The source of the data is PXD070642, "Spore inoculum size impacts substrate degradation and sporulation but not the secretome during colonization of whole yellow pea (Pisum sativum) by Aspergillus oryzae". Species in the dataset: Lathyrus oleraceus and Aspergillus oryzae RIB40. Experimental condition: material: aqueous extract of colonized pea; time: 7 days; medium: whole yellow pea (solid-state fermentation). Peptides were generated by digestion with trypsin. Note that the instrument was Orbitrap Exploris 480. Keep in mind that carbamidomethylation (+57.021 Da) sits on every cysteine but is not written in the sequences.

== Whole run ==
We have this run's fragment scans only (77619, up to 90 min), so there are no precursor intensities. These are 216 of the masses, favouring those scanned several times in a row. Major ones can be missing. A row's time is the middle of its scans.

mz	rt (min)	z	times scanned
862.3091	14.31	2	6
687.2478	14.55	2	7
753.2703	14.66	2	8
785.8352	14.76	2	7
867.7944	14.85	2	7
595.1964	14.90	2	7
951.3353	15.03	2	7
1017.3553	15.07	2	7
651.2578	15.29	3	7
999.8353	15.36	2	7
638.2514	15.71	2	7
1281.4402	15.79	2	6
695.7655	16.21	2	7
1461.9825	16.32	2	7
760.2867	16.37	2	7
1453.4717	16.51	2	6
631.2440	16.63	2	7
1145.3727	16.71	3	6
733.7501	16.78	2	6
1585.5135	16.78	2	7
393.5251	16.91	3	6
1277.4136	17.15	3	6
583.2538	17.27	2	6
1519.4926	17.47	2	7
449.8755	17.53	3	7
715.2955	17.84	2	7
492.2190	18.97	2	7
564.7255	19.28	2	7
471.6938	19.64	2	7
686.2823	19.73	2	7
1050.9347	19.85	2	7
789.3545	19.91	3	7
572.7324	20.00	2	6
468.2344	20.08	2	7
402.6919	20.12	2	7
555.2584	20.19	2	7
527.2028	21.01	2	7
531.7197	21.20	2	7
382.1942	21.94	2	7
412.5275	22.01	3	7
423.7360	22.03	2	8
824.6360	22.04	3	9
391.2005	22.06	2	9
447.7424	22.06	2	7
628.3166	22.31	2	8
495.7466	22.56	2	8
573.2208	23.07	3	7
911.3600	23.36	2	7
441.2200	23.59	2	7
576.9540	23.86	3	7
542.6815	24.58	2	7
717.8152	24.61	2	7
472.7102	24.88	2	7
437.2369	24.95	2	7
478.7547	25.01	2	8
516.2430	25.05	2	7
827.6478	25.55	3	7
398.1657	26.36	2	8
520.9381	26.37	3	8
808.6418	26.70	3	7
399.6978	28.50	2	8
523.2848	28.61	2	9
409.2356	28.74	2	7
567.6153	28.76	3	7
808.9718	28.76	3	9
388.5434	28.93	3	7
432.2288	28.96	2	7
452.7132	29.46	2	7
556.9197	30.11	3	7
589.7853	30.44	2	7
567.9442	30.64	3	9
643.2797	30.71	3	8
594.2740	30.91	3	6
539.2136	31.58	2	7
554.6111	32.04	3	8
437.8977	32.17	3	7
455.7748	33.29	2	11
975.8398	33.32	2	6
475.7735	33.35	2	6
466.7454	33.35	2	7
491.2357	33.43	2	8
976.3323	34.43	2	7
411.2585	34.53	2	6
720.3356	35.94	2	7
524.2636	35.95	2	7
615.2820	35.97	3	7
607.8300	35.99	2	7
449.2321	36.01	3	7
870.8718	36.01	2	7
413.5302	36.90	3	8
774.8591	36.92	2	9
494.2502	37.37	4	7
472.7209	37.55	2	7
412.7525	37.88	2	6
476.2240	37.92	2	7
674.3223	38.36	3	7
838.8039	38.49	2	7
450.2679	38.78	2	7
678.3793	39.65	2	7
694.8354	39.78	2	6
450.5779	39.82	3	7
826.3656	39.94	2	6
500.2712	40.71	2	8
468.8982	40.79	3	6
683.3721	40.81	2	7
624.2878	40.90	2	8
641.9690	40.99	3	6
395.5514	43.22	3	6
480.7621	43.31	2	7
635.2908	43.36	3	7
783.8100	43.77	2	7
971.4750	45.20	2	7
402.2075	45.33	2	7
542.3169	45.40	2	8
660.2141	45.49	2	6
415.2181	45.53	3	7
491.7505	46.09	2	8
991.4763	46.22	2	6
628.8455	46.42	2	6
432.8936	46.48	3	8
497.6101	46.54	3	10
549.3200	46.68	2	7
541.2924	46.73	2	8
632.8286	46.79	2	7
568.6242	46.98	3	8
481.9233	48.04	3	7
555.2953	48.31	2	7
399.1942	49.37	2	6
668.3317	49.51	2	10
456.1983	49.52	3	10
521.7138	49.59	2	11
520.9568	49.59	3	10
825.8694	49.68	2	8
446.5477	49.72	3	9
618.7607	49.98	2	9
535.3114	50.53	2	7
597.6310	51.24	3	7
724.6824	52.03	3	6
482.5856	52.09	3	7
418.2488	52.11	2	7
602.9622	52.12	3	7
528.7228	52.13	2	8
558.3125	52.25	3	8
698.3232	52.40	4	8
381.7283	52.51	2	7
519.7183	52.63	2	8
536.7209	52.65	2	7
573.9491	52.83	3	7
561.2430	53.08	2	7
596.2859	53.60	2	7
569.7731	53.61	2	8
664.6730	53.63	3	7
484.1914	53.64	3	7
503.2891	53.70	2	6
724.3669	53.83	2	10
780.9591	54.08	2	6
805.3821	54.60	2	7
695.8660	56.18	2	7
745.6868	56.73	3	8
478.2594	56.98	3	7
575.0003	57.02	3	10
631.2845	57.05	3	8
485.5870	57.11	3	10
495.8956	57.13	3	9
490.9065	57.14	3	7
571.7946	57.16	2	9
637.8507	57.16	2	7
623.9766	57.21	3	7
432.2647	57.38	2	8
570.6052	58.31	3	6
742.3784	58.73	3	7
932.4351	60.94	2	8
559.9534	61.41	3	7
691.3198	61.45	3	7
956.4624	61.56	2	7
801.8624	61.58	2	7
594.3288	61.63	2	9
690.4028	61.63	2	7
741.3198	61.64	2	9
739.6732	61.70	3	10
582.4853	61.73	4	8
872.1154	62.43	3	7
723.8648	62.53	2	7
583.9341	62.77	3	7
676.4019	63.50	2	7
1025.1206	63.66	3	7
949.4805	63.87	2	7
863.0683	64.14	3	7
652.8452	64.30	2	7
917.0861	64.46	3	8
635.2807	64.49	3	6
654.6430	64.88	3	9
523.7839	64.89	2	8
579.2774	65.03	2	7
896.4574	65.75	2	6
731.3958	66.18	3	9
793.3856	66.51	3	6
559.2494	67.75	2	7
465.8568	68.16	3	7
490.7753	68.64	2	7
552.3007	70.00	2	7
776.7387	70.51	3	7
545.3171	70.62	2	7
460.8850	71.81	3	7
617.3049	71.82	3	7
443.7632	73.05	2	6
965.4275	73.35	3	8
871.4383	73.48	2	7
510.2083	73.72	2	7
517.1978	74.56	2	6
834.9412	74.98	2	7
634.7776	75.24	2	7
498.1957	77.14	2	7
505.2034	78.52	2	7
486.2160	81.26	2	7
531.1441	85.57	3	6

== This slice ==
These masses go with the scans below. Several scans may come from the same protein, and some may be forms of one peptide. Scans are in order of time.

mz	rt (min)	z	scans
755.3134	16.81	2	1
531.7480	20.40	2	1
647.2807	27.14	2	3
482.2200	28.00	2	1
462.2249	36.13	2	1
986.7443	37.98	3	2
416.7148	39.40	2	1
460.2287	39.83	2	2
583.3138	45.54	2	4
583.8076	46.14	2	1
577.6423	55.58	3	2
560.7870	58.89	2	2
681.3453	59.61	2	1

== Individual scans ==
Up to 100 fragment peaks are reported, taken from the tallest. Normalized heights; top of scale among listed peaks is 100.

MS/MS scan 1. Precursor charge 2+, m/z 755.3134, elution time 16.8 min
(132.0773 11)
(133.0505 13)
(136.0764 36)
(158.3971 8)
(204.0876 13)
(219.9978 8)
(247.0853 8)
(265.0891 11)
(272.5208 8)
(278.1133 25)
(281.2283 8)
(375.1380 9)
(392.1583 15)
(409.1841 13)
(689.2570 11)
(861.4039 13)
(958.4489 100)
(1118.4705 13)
Fragment ions:
136.0764 → imm(Y)
278.1133 → b2+
392.1583 → b3+
861.4039 → y9+
958.4489 → y10+
1118.4705 → y11+
Candidate sequences:
#1 YNNCPGSAESGPEK [90%]
From: DNA, SC012 (AO090012000922, Q2UBP2)

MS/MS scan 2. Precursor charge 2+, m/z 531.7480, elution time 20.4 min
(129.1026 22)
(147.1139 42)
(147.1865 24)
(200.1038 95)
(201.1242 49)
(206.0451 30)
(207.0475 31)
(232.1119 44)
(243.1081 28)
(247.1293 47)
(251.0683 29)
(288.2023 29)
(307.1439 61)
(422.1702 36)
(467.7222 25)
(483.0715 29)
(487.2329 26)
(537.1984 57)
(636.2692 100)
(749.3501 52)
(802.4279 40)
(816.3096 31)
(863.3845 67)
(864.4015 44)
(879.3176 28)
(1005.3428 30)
Fragment ions:
129.1026 → y1-H2O+
147.1139 → y1+
200.1038 → b2+
243.1081 → internal QN
307.1439 → y2+
422.1702 → y3+
487.2329 → y8-H2O++
537.1984 → y4+
636.2692 → y5+
749.3501 → y6+
863.3845 → y7+
Candidate sequences:
#1 AQNIVDDCK [99%]
From: DNA, SC012 (AO090012000922, Q2UBP2)

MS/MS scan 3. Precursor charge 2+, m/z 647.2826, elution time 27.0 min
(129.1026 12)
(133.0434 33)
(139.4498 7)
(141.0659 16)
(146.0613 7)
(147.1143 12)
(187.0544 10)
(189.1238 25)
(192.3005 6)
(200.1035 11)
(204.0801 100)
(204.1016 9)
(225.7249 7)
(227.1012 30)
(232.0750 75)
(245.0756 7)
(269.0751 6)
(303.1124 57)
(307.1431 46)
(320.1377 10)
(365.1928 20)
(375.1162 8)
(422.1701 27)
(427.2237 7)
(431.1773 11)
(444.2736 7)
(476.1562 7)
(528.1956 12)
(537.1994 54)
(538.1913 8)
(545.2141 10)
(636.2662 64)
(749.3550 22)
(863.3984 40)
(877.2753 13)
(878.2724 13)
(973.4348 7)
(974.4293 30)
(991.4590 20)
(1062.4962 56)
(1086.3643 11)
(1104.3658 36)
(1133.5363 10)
Against scan 2, this peptide measures about 231.07 Da heavier. The peaks in common include scan 2's y1+, y2+, y3+, y4+, y5+, y6+ and y7+. Shifted by that mass: that scan's b2+ to 431.1773 (b4+ here).
Fragment ions:
129.1026 → y1-H2O+
133.0434 → a1+
147.1143 → y1+
200.1035 → internal AQ
204.0801 → a2+
232.0750 → b2+
303.1124 → b3+
307.1431 → y2+
422.1701 → y3+
431.1773 → b4+
528.1956 → b5-NH3+
537.1994 → y4+
545.2141 → b5+
636.2662 → y5+
749.3550 → y6+
863.3984 → y7+
973.4348 → y8-H2O+
974.4293 → y8-NH3+
991.4590 → y8+
1062.4962 → y9+
1133.5363 → y10+
Candidate sequences:
#1 CAAQNIVDDCK [99%]
From: DNA, SC012 (AO090012000922, Q2UBP2)

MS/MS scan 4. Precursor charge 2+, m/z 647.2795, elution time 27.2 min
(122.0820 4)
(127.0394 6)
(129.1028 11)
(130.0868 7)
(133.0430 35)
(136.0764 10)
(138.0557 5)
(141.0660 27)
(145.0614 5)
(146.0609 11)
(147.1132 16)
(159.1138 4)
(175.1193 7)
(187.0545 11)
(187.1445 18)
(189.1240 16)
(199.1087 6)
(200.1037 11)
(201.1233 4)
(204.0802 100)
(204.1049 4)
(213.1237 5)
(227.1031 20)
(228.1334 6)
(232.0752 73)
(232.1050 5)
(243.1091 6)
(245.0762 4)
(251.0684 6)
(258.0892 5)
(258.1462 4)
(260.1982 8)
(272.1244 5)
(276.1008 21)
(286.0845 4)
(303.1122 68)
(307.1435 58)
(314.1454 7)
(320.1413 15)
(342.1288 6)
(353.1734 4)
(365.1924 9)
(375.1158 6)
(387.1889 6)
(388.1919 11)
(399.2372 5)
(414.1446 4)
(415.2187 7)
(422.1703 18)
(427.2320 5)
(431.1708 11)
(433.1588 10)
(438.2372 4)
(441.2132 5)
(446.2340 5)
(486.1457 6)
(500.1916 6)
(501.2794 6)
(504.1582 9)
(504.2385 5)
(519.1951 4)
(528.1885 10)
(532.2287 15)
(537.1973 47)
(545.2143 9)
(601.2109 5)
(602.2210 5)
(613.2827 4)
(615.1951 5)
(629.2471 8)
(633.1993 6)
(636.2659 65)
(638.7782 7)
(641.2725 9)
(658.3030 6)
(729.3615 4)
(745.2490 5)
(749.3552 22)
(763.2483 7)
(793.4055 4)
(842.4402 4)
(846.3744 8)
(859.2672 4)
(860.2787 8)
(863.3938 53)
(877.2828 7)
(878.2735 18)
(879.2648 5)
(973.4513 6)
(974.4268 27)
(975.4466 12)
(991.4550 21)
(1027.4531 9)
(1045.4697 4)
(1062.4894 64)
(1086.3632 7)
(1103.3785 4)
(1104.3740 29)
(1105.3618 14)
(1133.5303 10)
Same precursor as scan 3 and at about the same time. The peaks in common include that scan's y3+, y4+, y5+, y6+, y7+, y8+, y9+ and y10+.
Fragment ions:
129.1028 → y1-H2O+
130.0868 → y1-NH3+
133.0430 → a1+
147.1132 → y1+
200.1037 → internal AQ
204.0802 → a2+
228.1334 → internal NI
232.0752 → b2+
243.1091 → internal QN
303.1122 → b3+
307.1435 → y2+
314.1454 → internal AQN
414.1446 → b4-NH3+
422.1703 → y3+
427.2320 → internal AQNI
431.1708 → b4+
528.1885 → b5-NH3+
537.1973 → y4+
545.2143 → b5+
636.2659 → y5+
641.2725 → b6-NH3+
658.3030 → b6+
749.3552 → y6+
846.3744 → y7-NH3+
863.3938 → y7+
974.4268 → y8-NH3+
991.4550 → y8+
1045.4697 → y9-NH3+
1062.4894 → y9+
1133.5303 → y10+
Candidate sequences:
#1 CAAQNIVDDCK [99%]
From: DNA, SC012 (AO090012000922, Q2UBP2)

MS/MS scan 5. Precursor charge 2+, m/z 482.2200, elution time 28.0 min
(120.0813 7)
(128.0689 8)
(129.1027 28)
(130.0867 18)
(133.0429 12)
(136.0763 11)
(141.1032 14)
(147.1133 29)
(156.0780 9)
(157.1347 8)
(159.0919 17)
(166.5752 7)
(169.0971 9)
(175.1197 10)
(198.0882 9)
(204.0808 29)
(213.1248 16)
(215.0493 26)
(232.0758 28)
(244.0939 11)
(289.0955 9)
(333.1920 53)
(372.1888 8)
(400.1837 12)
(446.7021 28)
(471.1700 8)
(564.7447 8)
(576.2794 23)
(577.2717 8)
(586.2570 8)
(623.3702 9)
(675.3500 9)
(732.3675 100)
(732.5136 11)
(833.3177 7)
Fragment ions:
129.1027 → y1-H2O+
130.0867 → y1-NH3+
133.0429 → imm(C(cam))
147.1133 → y1+
159.0919 → imm(W)
204.0808 → a2+
232.0758 → b2+
244.0939 → internal NE
289.0955 → b3+
333.1920 → y2+
400.1837 → internal GVNE
446.7021 → y7++
576.2794 → y4+
675.3500 → y5+
732.3675 → y6+
Candidate sequences:
#1 ACGVNEWK [99%]
From: DNA, SC012 (AO090012000922, Q2UBP2)

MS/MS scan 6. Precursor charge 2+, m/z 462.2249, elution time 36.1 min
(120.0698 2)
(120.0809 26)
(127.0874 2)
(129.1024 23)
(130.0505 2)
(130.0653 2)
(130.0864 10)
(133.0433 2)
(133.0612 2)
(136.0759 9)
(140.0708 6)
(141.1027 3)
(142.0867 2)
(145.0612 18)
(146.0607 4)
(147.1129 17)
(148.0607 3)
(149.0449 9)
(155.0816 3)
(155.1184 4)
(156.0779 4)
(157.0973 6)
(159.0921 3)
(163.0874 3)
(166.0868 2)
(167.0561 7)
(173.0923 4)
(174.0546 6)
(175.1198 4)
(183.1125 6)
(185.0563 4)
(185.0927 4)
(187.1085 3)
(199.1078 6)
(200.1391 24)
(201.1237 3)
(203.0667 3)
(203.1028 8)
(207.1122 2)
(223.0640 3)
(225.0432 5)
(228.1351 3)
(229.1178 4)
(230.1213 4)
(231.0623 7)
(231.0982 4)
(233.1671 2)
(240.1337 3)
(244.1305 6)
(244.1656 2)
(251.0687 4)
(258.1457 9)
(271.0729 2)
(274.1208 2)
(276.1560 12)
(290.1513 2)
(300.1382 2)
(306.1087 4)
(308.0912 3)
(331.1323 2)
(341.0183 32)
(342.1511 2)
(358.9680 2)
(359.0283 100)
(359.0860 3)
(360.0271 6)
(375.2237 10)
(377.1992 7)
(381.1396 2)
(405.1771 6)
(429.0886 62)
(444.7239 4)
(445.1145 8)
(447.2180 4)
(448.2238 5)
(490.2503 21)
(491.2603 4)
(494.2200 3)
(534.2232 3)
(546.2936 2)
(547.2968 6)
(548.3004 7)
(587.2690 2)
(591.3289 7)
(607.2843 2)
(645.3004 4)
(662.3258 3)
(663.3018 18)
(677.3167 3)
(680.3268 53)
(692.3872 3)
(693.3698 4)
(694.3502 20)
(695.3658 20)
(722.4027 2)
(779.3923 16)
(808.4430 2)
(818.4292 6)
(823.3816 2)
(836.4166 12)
Fragment ions:
129.1024 → y1-H2O+
130.0864 → y1-NH3+
145.0612 → b2+
147.1129 → y1+
159.0921 → imm(W)
244.1305 → b3+
258.1457 → y2-H2O+
276.1560 → y2+
375.2237 → y3+
405.1771 → internal VW[Trp->Kynurenin]D
490.2503 → y4+
534.2232 → internal W[Trp->Kynurenin]DVE
663.3018 → y5-NH3+
680.3268 → y5+
779.3923 → y6+
836.4166 → y7+
Candidate sequences:
#1 SGVW[Trp->Kynurenin]DVEK [90%]
From: DNA, SC023 (AO090023000900, Q2UGB8)

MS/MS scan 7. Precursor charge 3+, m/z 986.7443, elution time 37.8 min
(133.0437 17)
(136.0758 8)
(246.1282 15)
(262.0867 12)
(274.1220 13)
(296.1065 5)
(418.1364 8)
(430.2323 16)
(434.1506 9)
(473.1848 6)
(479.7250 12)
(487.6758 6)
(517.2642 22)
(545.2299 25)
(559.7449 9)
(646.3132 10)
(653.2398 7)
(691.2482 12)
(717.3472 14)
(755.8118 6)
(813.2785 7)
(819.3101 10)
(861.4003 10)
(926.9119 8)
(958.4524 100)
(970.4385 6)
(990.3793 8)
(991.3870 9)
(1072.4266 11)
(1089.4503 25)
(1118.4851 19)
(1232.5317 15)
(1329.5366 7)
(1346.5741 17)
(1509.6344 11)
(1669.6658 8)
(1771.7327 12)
Relative to scan 1, this peptide measures about 1448.60 Da heavier. Shared peaks include that scan's y9+, y10+ and y11+.
Fragment ions:
133.0437 → a1+
136.0758 → imm(Y)
246.1282 → a2+
262.0867 → internal TC
274.1220 → b2+
430.2323 → y4+
434.1506 → b3+
479.7250 → y10++
517.2642 → y5+
559.7449 → y11++
646.3132 → y6+
691.2482 → b5+
717.3472 → y7+
819.3101 → b6+
861.4003 → y9+
958.4524 → y10+
990.3793 → b8+
991.3870 → b8+ iso1
1072.4266 → b9-NH3+
1089.4503 → b9+
1118.4851 → y11+
1232.5317 → y12+
1329.5366 → y13-NH3+
1346.5741 → y13+
1509.6344 → y14+
1669.6658 → y15+
Candidate sequences:
#1 CLCEQQGNVVTCYNNCPGSAESGPEK [99%]
From: DNA, SC012 (AO090012000922, Q2UBP2)

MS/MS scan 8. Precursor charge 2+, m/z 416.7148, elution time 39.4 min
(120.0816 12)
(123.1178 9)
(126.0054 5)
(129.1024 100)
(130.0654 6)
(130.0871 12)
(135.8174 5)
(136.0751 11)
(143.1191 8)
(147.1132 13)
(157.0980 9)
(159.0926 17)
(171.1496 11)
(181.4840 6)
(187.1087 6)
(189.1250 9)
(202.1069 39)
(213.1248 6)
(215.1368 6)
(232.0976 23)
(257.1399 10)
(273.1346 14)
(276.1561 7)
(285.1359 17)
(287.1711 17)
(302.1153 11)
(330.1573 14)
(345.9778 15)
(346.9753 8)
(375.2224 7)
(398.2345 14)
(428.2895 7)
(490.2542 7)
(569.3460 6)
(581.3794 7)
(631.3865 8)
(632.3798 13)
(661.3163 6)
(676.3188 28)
Against scan 6, the neutral mass is about 91.02 Da lighter. Shared peaks include that scan's y1+, y2+, y3+ and y4+.
Fragment ions:
129.1024 → a2+
130.0871 → y1-NH3+
147.1132 → y1+
157.0980 → b2+
159.0926 → imm(W)
276.1561 → y2+
302.1153 → internal WD
330.1573 → y5-NH3++
375.2224 → y3+
490.2542 → y4+
676.3188 → y5+
Candidate sequences:
#1 GVWDVEK [99%]
From: DNA, SC023 (AO090023000900, Q2UGB8)

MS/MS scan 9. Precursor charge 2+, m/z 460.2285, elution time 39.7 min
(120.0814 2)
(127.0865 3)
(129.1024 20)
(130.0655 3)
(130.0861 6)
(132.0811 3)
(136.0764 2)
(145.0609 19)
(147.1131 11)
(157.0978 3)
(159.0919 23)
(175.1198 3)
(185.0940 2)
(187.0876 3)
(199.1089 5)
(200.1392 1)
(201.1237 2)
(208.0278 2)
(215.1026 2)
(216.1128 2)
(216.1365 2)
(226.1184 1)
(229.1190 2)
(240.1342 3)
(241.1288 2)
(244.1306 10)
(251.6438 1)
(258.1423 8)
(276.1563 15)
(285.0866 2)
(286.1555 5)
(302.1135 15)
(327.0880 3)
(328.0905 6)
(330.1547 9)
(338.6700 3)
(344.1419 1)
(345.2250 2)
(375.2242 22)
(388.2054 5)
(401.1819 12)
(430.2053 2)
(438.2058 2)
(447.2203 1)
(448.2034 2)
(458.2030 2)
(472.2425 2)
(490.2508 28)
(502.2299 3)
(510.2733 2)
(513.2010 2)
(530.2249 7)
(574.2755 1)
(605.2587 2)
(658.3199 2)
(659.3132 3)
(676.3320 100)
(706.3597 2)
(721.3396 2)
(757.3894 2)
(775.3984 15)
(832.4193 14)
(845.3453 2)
Compared with scan 6, this peptide measures about 3.99 Da lighter. Recurring here: scan 6's b2+, b3+, y1+, y2+, y3+ and y4+. Moved by the same mass: scan 6's y5+ to 676.3320, y6+ to 775.3984, y7+ to 832.4193.
Fragment ions:
129.1024 → y1-H2O+
130.0861 → y1-NH3+
145.0609 → b2+
147.1131 → y1+
157.0978 → internal GV
159.0919 → imm(W)
201.1237 → internal VE-CO
215.1026 → internal DV
216.1365 → a3+
226.1184 → b3-H2O+
229.1190 → internal VE
244.1306 → b3+
258.1423 → y2-H2O+
276.1563 → y2+
286.1555 → internal VW
302.1135 → internal WD
330.1547 → y5-NH3++
338.6700 → y5++
375.2242 → y3+
388.2054 → y6++
401.1819 → internal VWD
430.2053 → b4+
458.2030 → internal GVWD
472.2425 → y4-H2O+
490.2508 → y4+
530.2249 → internal WDVE
658.3199 → y5-H2O+
676.3320 → y5+
757.3894 → y6-H2O+
775.3984 → y6+
832.4193 → y7+
Candidate sequences:
#1 SGVWDVEK [99%]
From: DNA, SC023 (AO090023000900, Q2UGB8)

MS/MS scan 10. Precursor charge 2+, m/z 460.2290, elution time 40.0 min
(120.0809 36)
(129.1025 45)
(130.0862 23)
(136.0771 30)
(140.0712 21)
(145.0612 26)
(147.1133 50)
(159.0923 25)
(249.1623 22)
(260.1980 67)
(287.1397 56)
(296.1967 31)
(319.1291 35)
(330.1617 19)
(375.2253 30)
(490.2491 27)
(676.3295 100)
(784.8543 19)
Same precursor as scan 9 and at about the same time. Shared peaks include that scan's b2+, y1+, y3+, y4+ and y5+.
Fragment ions:
129.1025 → y1-H2O+
130.0862 → y1-NH3+
145.0612 → b2+
147.1133 → y1+
159.0923 → imm(W)
375.2253 → y3+
490.2491 → y4+
676.3295 → y5+
Candidate sequences:
#1 SGVWDVEK [99%]
From: DNA, SC023 (AO090023000900, Q2UGB8)

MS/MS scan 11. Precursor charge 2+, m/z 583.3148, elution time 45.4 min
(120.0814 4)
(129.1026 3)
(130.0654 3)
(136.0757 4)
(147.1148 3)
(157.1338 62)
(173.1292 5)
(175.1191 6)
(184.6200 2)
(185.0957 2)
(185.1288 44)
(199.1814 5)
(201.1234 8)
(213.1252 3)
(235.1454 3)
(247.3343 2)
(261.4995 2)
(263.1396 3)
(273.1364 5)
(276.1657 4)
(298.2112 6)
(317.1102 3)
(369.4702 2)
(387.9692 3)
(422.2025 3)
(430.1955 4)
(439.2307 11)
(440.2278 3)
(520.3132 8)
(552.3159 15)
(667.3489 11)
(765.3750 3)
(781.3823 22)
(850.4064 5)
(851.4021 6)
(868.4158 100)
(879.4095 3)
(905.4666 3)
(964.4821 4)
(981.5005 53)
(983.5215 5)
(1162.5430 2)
Fragment ions:
136.0757 → imm(Y)
157.1338 → a2+
173.1292 → internal IS-CO
175.1191 → y1+
185.1288 → b2+
201.1234 → internal IS
276.1657 → y2+
298.2112 → b3+
317.1102 → internal SND
422.2025 → y3-NH3+
430.1955 → internal ISND
439.2307 → y3+
552.3159 → y4+
667.3489 → y5+
781.3823 → y6+
850.4064 → y7-H2O+
851.4021 → y7-H2O+ iso1
868.4158 → y7+
964.4821 → y8-NH3+
981.5005 → y8+
Candidate sequences:
#1 ALISNDIYTR [99%]
From: DNA, SC023 (AO090023000900, Q2UGB8)

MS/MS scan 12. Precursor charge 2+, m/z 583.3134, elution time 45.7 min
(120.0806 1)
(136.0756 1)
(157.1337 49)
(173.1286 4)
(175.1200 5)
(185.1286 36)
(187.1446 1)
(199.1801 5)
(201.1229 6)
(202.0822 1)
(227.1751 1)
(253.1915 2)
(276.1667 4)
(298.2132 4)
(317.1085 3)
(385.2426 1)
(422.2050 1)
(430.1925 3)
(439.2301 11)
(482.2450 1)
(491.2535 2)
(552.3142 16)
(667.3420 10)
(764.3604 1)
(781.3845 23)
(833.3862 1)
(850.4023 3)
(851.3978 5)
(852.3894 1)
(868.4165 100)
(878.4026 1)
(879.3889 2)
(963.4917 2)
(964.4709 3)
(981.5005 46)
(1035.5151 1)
Same precursor as scan 11 and at about the same time. The peaks in common include scan 11's y1+, y2+, y3+, y4+, y5+, y6+, y7+ and y8+.
Fragment ions:
136.0756 → imm(Y)
157.1337 → a2+
173.1286 → internal IS-CO
175.1200 → y1+
185.1286 → b2+
199.1801 → internal LI-CO
201.1229 → internal IS
202.0822 → internal SN
227.1751 → internal LI
276.1667 → y2+
298.2132 → b3+
317.1085 → internal SND
385.2426 → b4+
422.2050 → y3-NH3+
430.1925 → internal ISND
439.2301 → y3+
482.2450 → y8-H2O++
491.2535 → y8++
552.3142 → y4+
667.3420 → y5+
764.3604 → y6-NH3+
781.3845 → y6+
850.4023 → y7-H2O+
851.3978 → y7-NH3+
868.4165 → y7+
963.4917 → y8-H2O+
964.4709 → y8-NH3+
981.5005 → y8+
Candidate sequences:
#1 ALISNDIYTR [99%]
From: DNA, SC023 (AO090023000900, Q2UGB8)

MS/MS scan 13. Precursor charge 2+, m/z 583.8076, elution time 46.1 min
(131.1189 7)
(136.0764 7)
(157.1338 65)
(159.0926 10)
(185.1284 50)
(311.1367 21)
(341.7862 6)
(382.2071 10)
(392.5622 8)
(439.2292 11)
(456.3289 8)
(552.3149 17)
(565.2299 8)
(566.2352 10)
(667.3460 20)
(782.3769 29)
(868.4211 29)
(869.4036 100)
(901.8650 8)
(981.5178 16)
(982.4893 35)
Compared with scan 11, the neutral mass is about 0.99 Da heavier. The peaks in common include scan 11's b2+, y3+, y4+ and y5+. Moved by the same mass: scan 11's y6+ to 782.3769, y7+ to 869.4036, y8+ to 982.4893.
Fragment ions:
136.0764 → imm(Y)
157.1338 → a2+
185.1284 → b2+
439.2292 → y3+
552.3149 → y4+
667.3460 → y5+
782.3769 → y6+
869.4036 → y7+
982.4893 → y8+
Candidate sequences:
#1 ALISN[Deamidated]DIYTR [99%]
From: DNA, SC023 (AO090023000900, Q2UGB8)

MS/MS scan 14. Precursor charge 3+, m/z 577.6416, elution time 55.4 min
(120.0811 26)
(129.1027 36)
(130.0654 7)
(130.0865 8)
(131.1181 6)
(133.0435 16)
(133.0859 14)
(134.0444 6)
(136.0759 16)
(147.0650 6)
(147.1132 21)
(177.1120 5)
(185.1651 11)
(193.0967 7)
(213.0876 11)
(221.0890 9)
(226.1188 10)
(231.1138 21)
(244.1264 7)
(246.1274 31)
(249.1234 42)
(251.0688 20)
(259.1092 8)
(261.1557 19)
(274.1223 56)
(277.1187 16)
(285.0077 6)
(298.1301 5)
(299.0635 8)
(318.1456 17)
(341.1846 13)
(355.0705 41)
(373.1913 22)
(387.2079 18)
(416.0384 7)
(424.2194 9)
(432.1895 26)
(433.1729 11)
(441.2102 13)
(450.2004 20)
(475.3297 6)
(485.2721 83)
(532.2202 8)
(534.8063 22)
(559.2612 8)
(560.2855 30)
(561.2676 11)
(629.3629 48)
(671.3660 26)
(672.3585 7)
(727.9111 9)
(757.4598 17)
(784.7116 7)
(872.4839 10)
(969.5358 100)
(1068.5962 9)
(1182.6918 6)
Fragment ions:
120.0811 → imm(F)
129.1027 → y1-H2O+
130.0865 → y1-NH3+
133.0435 → imm(C(cam))
147.1132 → y1+
213.0876 → internal PD
246.1274 → internal IC-CO
249.1234 → a2+
259.1092 → b2-H2O+
274.1223 → internal IC
277.1187 → b2+
341.1846 → internal PDK
373.1913 → internal CLV
387.2079 → internal ICL
485.2721 → y9++
532.2202 → b4-H2O+
534.8063 → y10++
629.3629 → y6+
671.3660 → y12++
727.9111 → y13++
757.4598 → y7+
872.4839 → y8+
969.5358 → y9+
1068.5962 → y10+
Candidate sequences:
#1 EFICLVPDKPGSLQK [99%]
From: DNA, SC023 (AO090023000900, Q2UGB8)

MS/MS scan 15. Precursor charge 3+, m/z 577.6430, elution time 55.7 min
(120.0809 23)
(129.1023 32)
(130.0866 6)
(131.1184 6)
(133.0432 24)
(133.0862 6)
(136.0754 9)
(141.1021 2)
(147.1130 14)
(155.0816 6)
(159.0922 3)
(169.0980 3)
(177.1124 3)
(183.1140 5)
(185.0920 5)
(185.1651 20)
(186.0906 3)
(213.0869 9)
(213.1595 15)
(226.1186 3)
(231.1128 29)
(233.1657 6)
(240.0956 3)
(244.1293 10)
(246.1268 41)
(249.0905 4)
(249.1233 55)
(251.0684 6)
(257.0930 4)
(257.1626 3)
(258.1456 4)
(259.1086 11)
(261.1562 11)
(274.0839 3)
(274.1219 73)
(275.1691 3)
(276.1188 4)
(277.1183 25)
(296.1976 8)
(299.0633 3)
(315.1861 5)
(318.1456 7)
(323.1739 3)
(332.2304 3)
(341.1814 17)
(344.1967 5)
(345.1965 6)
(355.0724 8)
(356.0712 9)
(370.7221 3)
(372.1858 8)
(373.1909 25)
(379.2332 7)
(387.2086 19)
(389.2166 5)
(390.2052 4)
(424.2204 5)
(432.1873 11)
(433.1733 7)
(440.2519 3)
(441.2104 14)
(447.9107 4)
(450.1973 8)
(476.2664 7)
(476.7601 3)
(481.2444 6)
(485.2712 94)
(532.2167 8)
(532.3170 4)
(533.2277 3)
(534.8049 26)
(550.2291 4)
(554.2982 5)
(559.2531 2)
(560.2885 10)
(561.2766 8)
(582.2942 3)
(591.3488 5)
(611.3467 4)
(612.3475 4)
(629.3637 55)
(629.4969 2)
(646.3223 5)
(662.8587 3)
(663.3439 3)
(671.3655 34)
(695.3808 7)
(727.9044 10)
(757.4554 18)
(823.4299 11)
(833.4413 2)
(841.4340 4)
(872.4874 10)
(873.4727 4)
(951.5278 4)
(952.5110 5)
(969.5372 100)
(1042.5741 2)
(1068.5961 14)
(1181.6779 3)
The same precursor as scan 14 and at about the same time. Recurring here: scan 14's y7+, y8+, y9+, y9++, y10+, y10++, y12++ and y13++.
Fragment ions:
120.0809 → imm(F)
129.1023 → y1-H2O+
130.0866 → y1-NH3+
133.0432 → imm(C(cam))
147.1130 → y1+
155.0816 → internal PG
185.0920 → internal PD-CO
185.1651 → internal LV-CO
213.0869 → internal PD
213.1595 → internal LV
244.1293 → internal DK
246.1268 → internal IC-CO
249.1233 → a2+
257.1626 → y2-H2O+
258.1456 → y2-NH3+
259.1086 → b2-H2O+
274.1219 → internal IC
275.1691 → y2+
277.1183 → b2+
315.1861 → y6++
341.1814 → internal PDK
370.7221 → y7-NH3++
372.1858 → b3-H2O+
373.1909 → internal CLV
379.2332 → y7++
387.2086 → internal ICL
390.2052 → b3+
440.2519 → internal VPDK
447.9107 → y12+++
476.2664 → y9-H2O++
476.7601 → y9-NH3++
485.2712 → y9++
532.2167 → b4-H2O+
532.3170 → y5+
534.8049 → y10++
550.2291 → b4+
591.3488 → y11++
611.3467 → y6-H2O+
629.3637 → y6+
662.8587 → y12-NH3++
663.3439 → b12-H2O++
671.3655 → y12++
727.9044 → y13++
757.4554 → y7+
841.4340 → b7-H2O+
872.4874 → y8+
951.5278 → y9-H2O+
952.5110 → y9-NH3+
969.5372 → y9+
1068.5961 → y10+
1181.6779 → y11+
Candidate sequences:
#1 EFICLVPDKPGSLQK [99%]
From: DNA, SC023 (AO090023000900, Q2UGB8)

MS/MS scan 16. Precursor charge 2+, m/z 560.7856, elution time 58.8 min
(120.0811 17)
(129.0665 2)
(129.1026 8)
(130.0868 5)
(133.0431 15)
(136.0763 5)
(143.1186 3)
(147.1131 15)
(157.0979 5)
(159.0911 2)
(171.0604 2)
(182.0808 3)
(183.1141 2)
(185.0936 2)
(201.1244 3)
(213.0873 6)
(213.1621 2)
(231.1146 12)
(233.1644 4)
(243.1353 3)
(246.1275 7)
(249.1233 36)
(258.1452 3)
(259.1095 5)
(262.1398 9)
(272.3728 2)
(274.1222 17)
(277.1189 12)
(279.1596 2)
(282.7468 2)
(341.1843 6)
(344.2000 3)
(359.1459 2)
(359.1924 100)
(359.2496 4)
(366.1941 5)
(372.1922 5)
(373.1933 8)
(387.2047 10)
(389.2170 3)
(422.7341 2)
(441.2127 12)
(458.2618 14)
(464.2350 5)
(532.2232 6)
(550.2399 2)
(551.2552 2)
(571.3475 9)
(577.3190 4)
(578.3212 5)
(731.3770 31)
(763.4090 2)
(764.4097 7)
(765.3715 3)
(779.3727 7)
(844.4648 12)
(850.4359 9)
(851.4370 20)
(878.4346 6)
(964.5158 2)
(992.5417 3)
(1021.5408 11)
Compared with scan 14, this peptide measures about 610.35 Da lighter. Recurring here: scan 14's b2+ and y1+. Shifted by that mass, divided by the ion's charge: scan 14's y8+ to 262.1398 (y2+ here), y9+ to 359.1924 (y3+ here), y10+ to 458.2618 (y4+ here), y12++ to 366.1941 (y6++ here), y13++ to 422.7341 (y7++ here).
Fragment ions:
120.0811 → imm(F)
129.1026 → y1-H2O+
130.0868 → y1-NH3+
133.0431 → imm(C(cam))
147.1131 → y1+
185.0936 → internal PD-CO
213.0873 → internal PD
213.1621 → internal LV
246.1275 → internal IC-CO
249.1233 → a2+
259.1095 → b2-H2O+
262.1398 → y2+
274.1222 → internal IC
277.1189 → b2+
341.1843 → y3-H2O+
359.1924 → y3+
366.1941 → y6++
372.1922 → b3-H2O+
373.1933 → internal CLV
387.2047 → internal ICL
422.7341 → y7++
458.2618 → y4+
532.2232 → b4-H2O+
550.2399 → b4+
571.3475 → y5+
731.3770 → y6+
844.4648 → y7+
Candidate sequences:
#1 EFICLVPDK [99%]
From: DNA, SC023 (AO090023000900, Q2UGB8)

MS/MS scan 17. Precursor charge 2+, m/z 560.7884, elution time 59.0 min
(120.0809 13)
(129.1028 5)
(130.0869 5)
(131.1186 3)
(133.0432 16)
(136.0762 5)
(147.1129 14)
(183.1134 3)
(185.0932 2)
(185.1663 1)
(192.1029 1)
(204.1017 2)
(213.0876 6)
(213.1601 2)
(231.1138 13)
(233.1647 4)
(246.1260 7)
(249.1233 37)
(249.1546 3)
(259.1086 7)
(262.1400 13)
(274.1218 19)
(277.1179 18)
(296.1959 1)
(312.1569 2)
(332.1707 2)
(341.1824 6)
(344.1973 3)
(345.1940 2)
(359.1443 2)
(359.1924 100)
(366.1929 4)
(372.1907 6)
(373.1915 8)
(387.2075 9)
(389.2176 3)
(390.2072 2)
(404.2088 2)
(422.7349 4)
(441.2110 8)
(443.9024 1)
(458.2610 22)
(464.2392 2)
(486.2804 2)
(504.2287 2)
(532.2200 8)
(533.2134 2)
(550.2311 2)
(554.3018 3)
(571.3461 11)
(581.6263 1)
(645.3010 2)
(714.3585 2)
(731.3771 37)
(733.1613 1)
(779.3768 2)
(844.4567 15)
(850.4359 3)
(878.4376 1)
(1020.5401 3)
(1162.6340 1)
The same precursor as scan 16 and at about the same time. Shared peaks include that scan's y2+, y3+, y4+, y5+, y6+, y6++, y7+ and y7++.
Fragment ions:
120.0809 → imm(F)
129.1028 → y1-H2O+
130.0869 → y1-NH3+
133.0432 → imm(C(cam))
147.1129 → y1+
185.0932 → internal PD-CO
185.1663 → internal LV-CO
213.0876 → internal PD
213.1601 → internal LV
246.1260 → internal IC-CO
249.1233 → a2+
259.1086 → b2-H2O+
262.1400 → y2+
274.1218 → internal IC
277.1179 → b2+
312.1569 → internal VPD
341.1824 → y3-H2O+
359.1924 → y3+
366.1929 → y6++
372.1907 → b3-H2O+
373.1915 → internal CLV
387.2075 → internal ICL
390.2072 → b3+
422.7349 → y7++
458.2610 → y4+
532.2200 → b4-H2O+
550.2311 → b4+
571.3461 → y5+
645.3010 → b5-H2O+
714.3585 → y6-NH3+
731.3771 → y6+
844.4567 → y7+
Candidate sequences:
#1 EFICLVPDK [99%]
From: DNA, SC023 (AO090023000900, Q2UGB8)

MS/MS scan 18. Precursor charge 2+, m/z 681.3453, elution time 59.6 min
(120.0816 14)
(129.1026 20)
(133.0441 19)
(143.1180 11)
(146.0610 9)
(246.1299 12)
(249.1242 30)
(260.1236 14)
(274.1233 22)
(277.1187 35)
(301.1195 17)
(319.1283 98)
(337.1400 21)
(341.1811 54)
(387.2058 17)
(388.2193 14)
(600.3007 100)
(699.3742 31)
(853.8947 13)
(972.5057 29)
Against scan 17, the neutral mass is about 241.11 Da heavier. Recurring here: scan 17's b2+. Moved by the same mass: scan 17's y1+ to 388.2193 (y4+ here), y3+ to 600.3007 (y6+ here), y4+ to 699.3742 (y7+ here).
Fragment ions:
120.0816 → imm(F)
133.0441 → imm(C(cam))
246.1299 → internal IC-CO
249.1242 → a2+
260.1236 → y3+
274.1233 → internal IC
277.1187 → b2+
341.1811 → y7-H2O++
387.2058 → internal ICL
388.2193 → y4+
600.3007 → y6+
699.3742 → y7+
Candidate sequences:
#1 EFICLVPDKPGS [85%]
From: DNA, SC023 (AO090023000900, Q2UGB8)

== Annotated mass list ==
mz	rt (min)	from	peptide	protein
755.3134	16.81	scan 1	YNNCPGSAESGPEK	DNA, SC012 (Q2UBP2)
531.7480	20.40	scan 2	AQNIVDDCK	DNA, SC012 (Q2UBP2)
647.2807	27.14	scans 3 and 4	CAAQNIVDDCK	DNA, SC012 (Q2UBP2)
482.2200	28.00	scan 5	ACGVNEWK	DNA, SC012 (Q2UBP2)
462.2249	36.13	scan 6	SGVW[Trp->Kynurenin]DVEK	DNA, SC023 (Q2UGB8)
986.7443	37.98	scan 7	CLCEQQGNVVTCYNNCPGSAESGPEK	DNA, SC012 (Q2UBP2)
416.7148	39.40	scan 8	GVWDVEK	DNA, SC023 (Q2UGB8)
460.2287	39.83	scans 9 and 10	SGVWDVEK	DNA, SC023 (Q2UGB8)
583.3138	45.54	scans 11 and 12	ALISNDIYTR	DNA, SC023 (Q2UGB8)
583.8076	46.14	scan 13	ALISN[Deamidated]DIYTR	DNA, SC023 (Q2UGB8)
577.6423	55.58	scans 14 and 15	EFICLVPDKPGSLQK	DNA, SC023 (Q2UGB8)
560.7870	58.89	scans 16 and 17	EFICLVPDK	DNA, SC023 (Q2UGB8)
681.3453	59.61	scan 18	EFICLVPDKPGS	DNA, SC023 (Q2UGB8)

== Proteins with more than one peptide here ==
- Scans 1, 2, 3, 4, 5 and 7: 5 peptides of DNA, SC012 (AO090012000922, Q2UBP2). These scans cover residues 38-48 and 57-90 of its 163 residues.
- Scans 6, 8, 9, 10, 11, 12, 13, 14, 15, 16, 17 and 18: 6 peptides of DNA, SC023 (AO090023000900, Q2UGB8). These scans cover residues 6-20 and 100-117 of its 125 residues.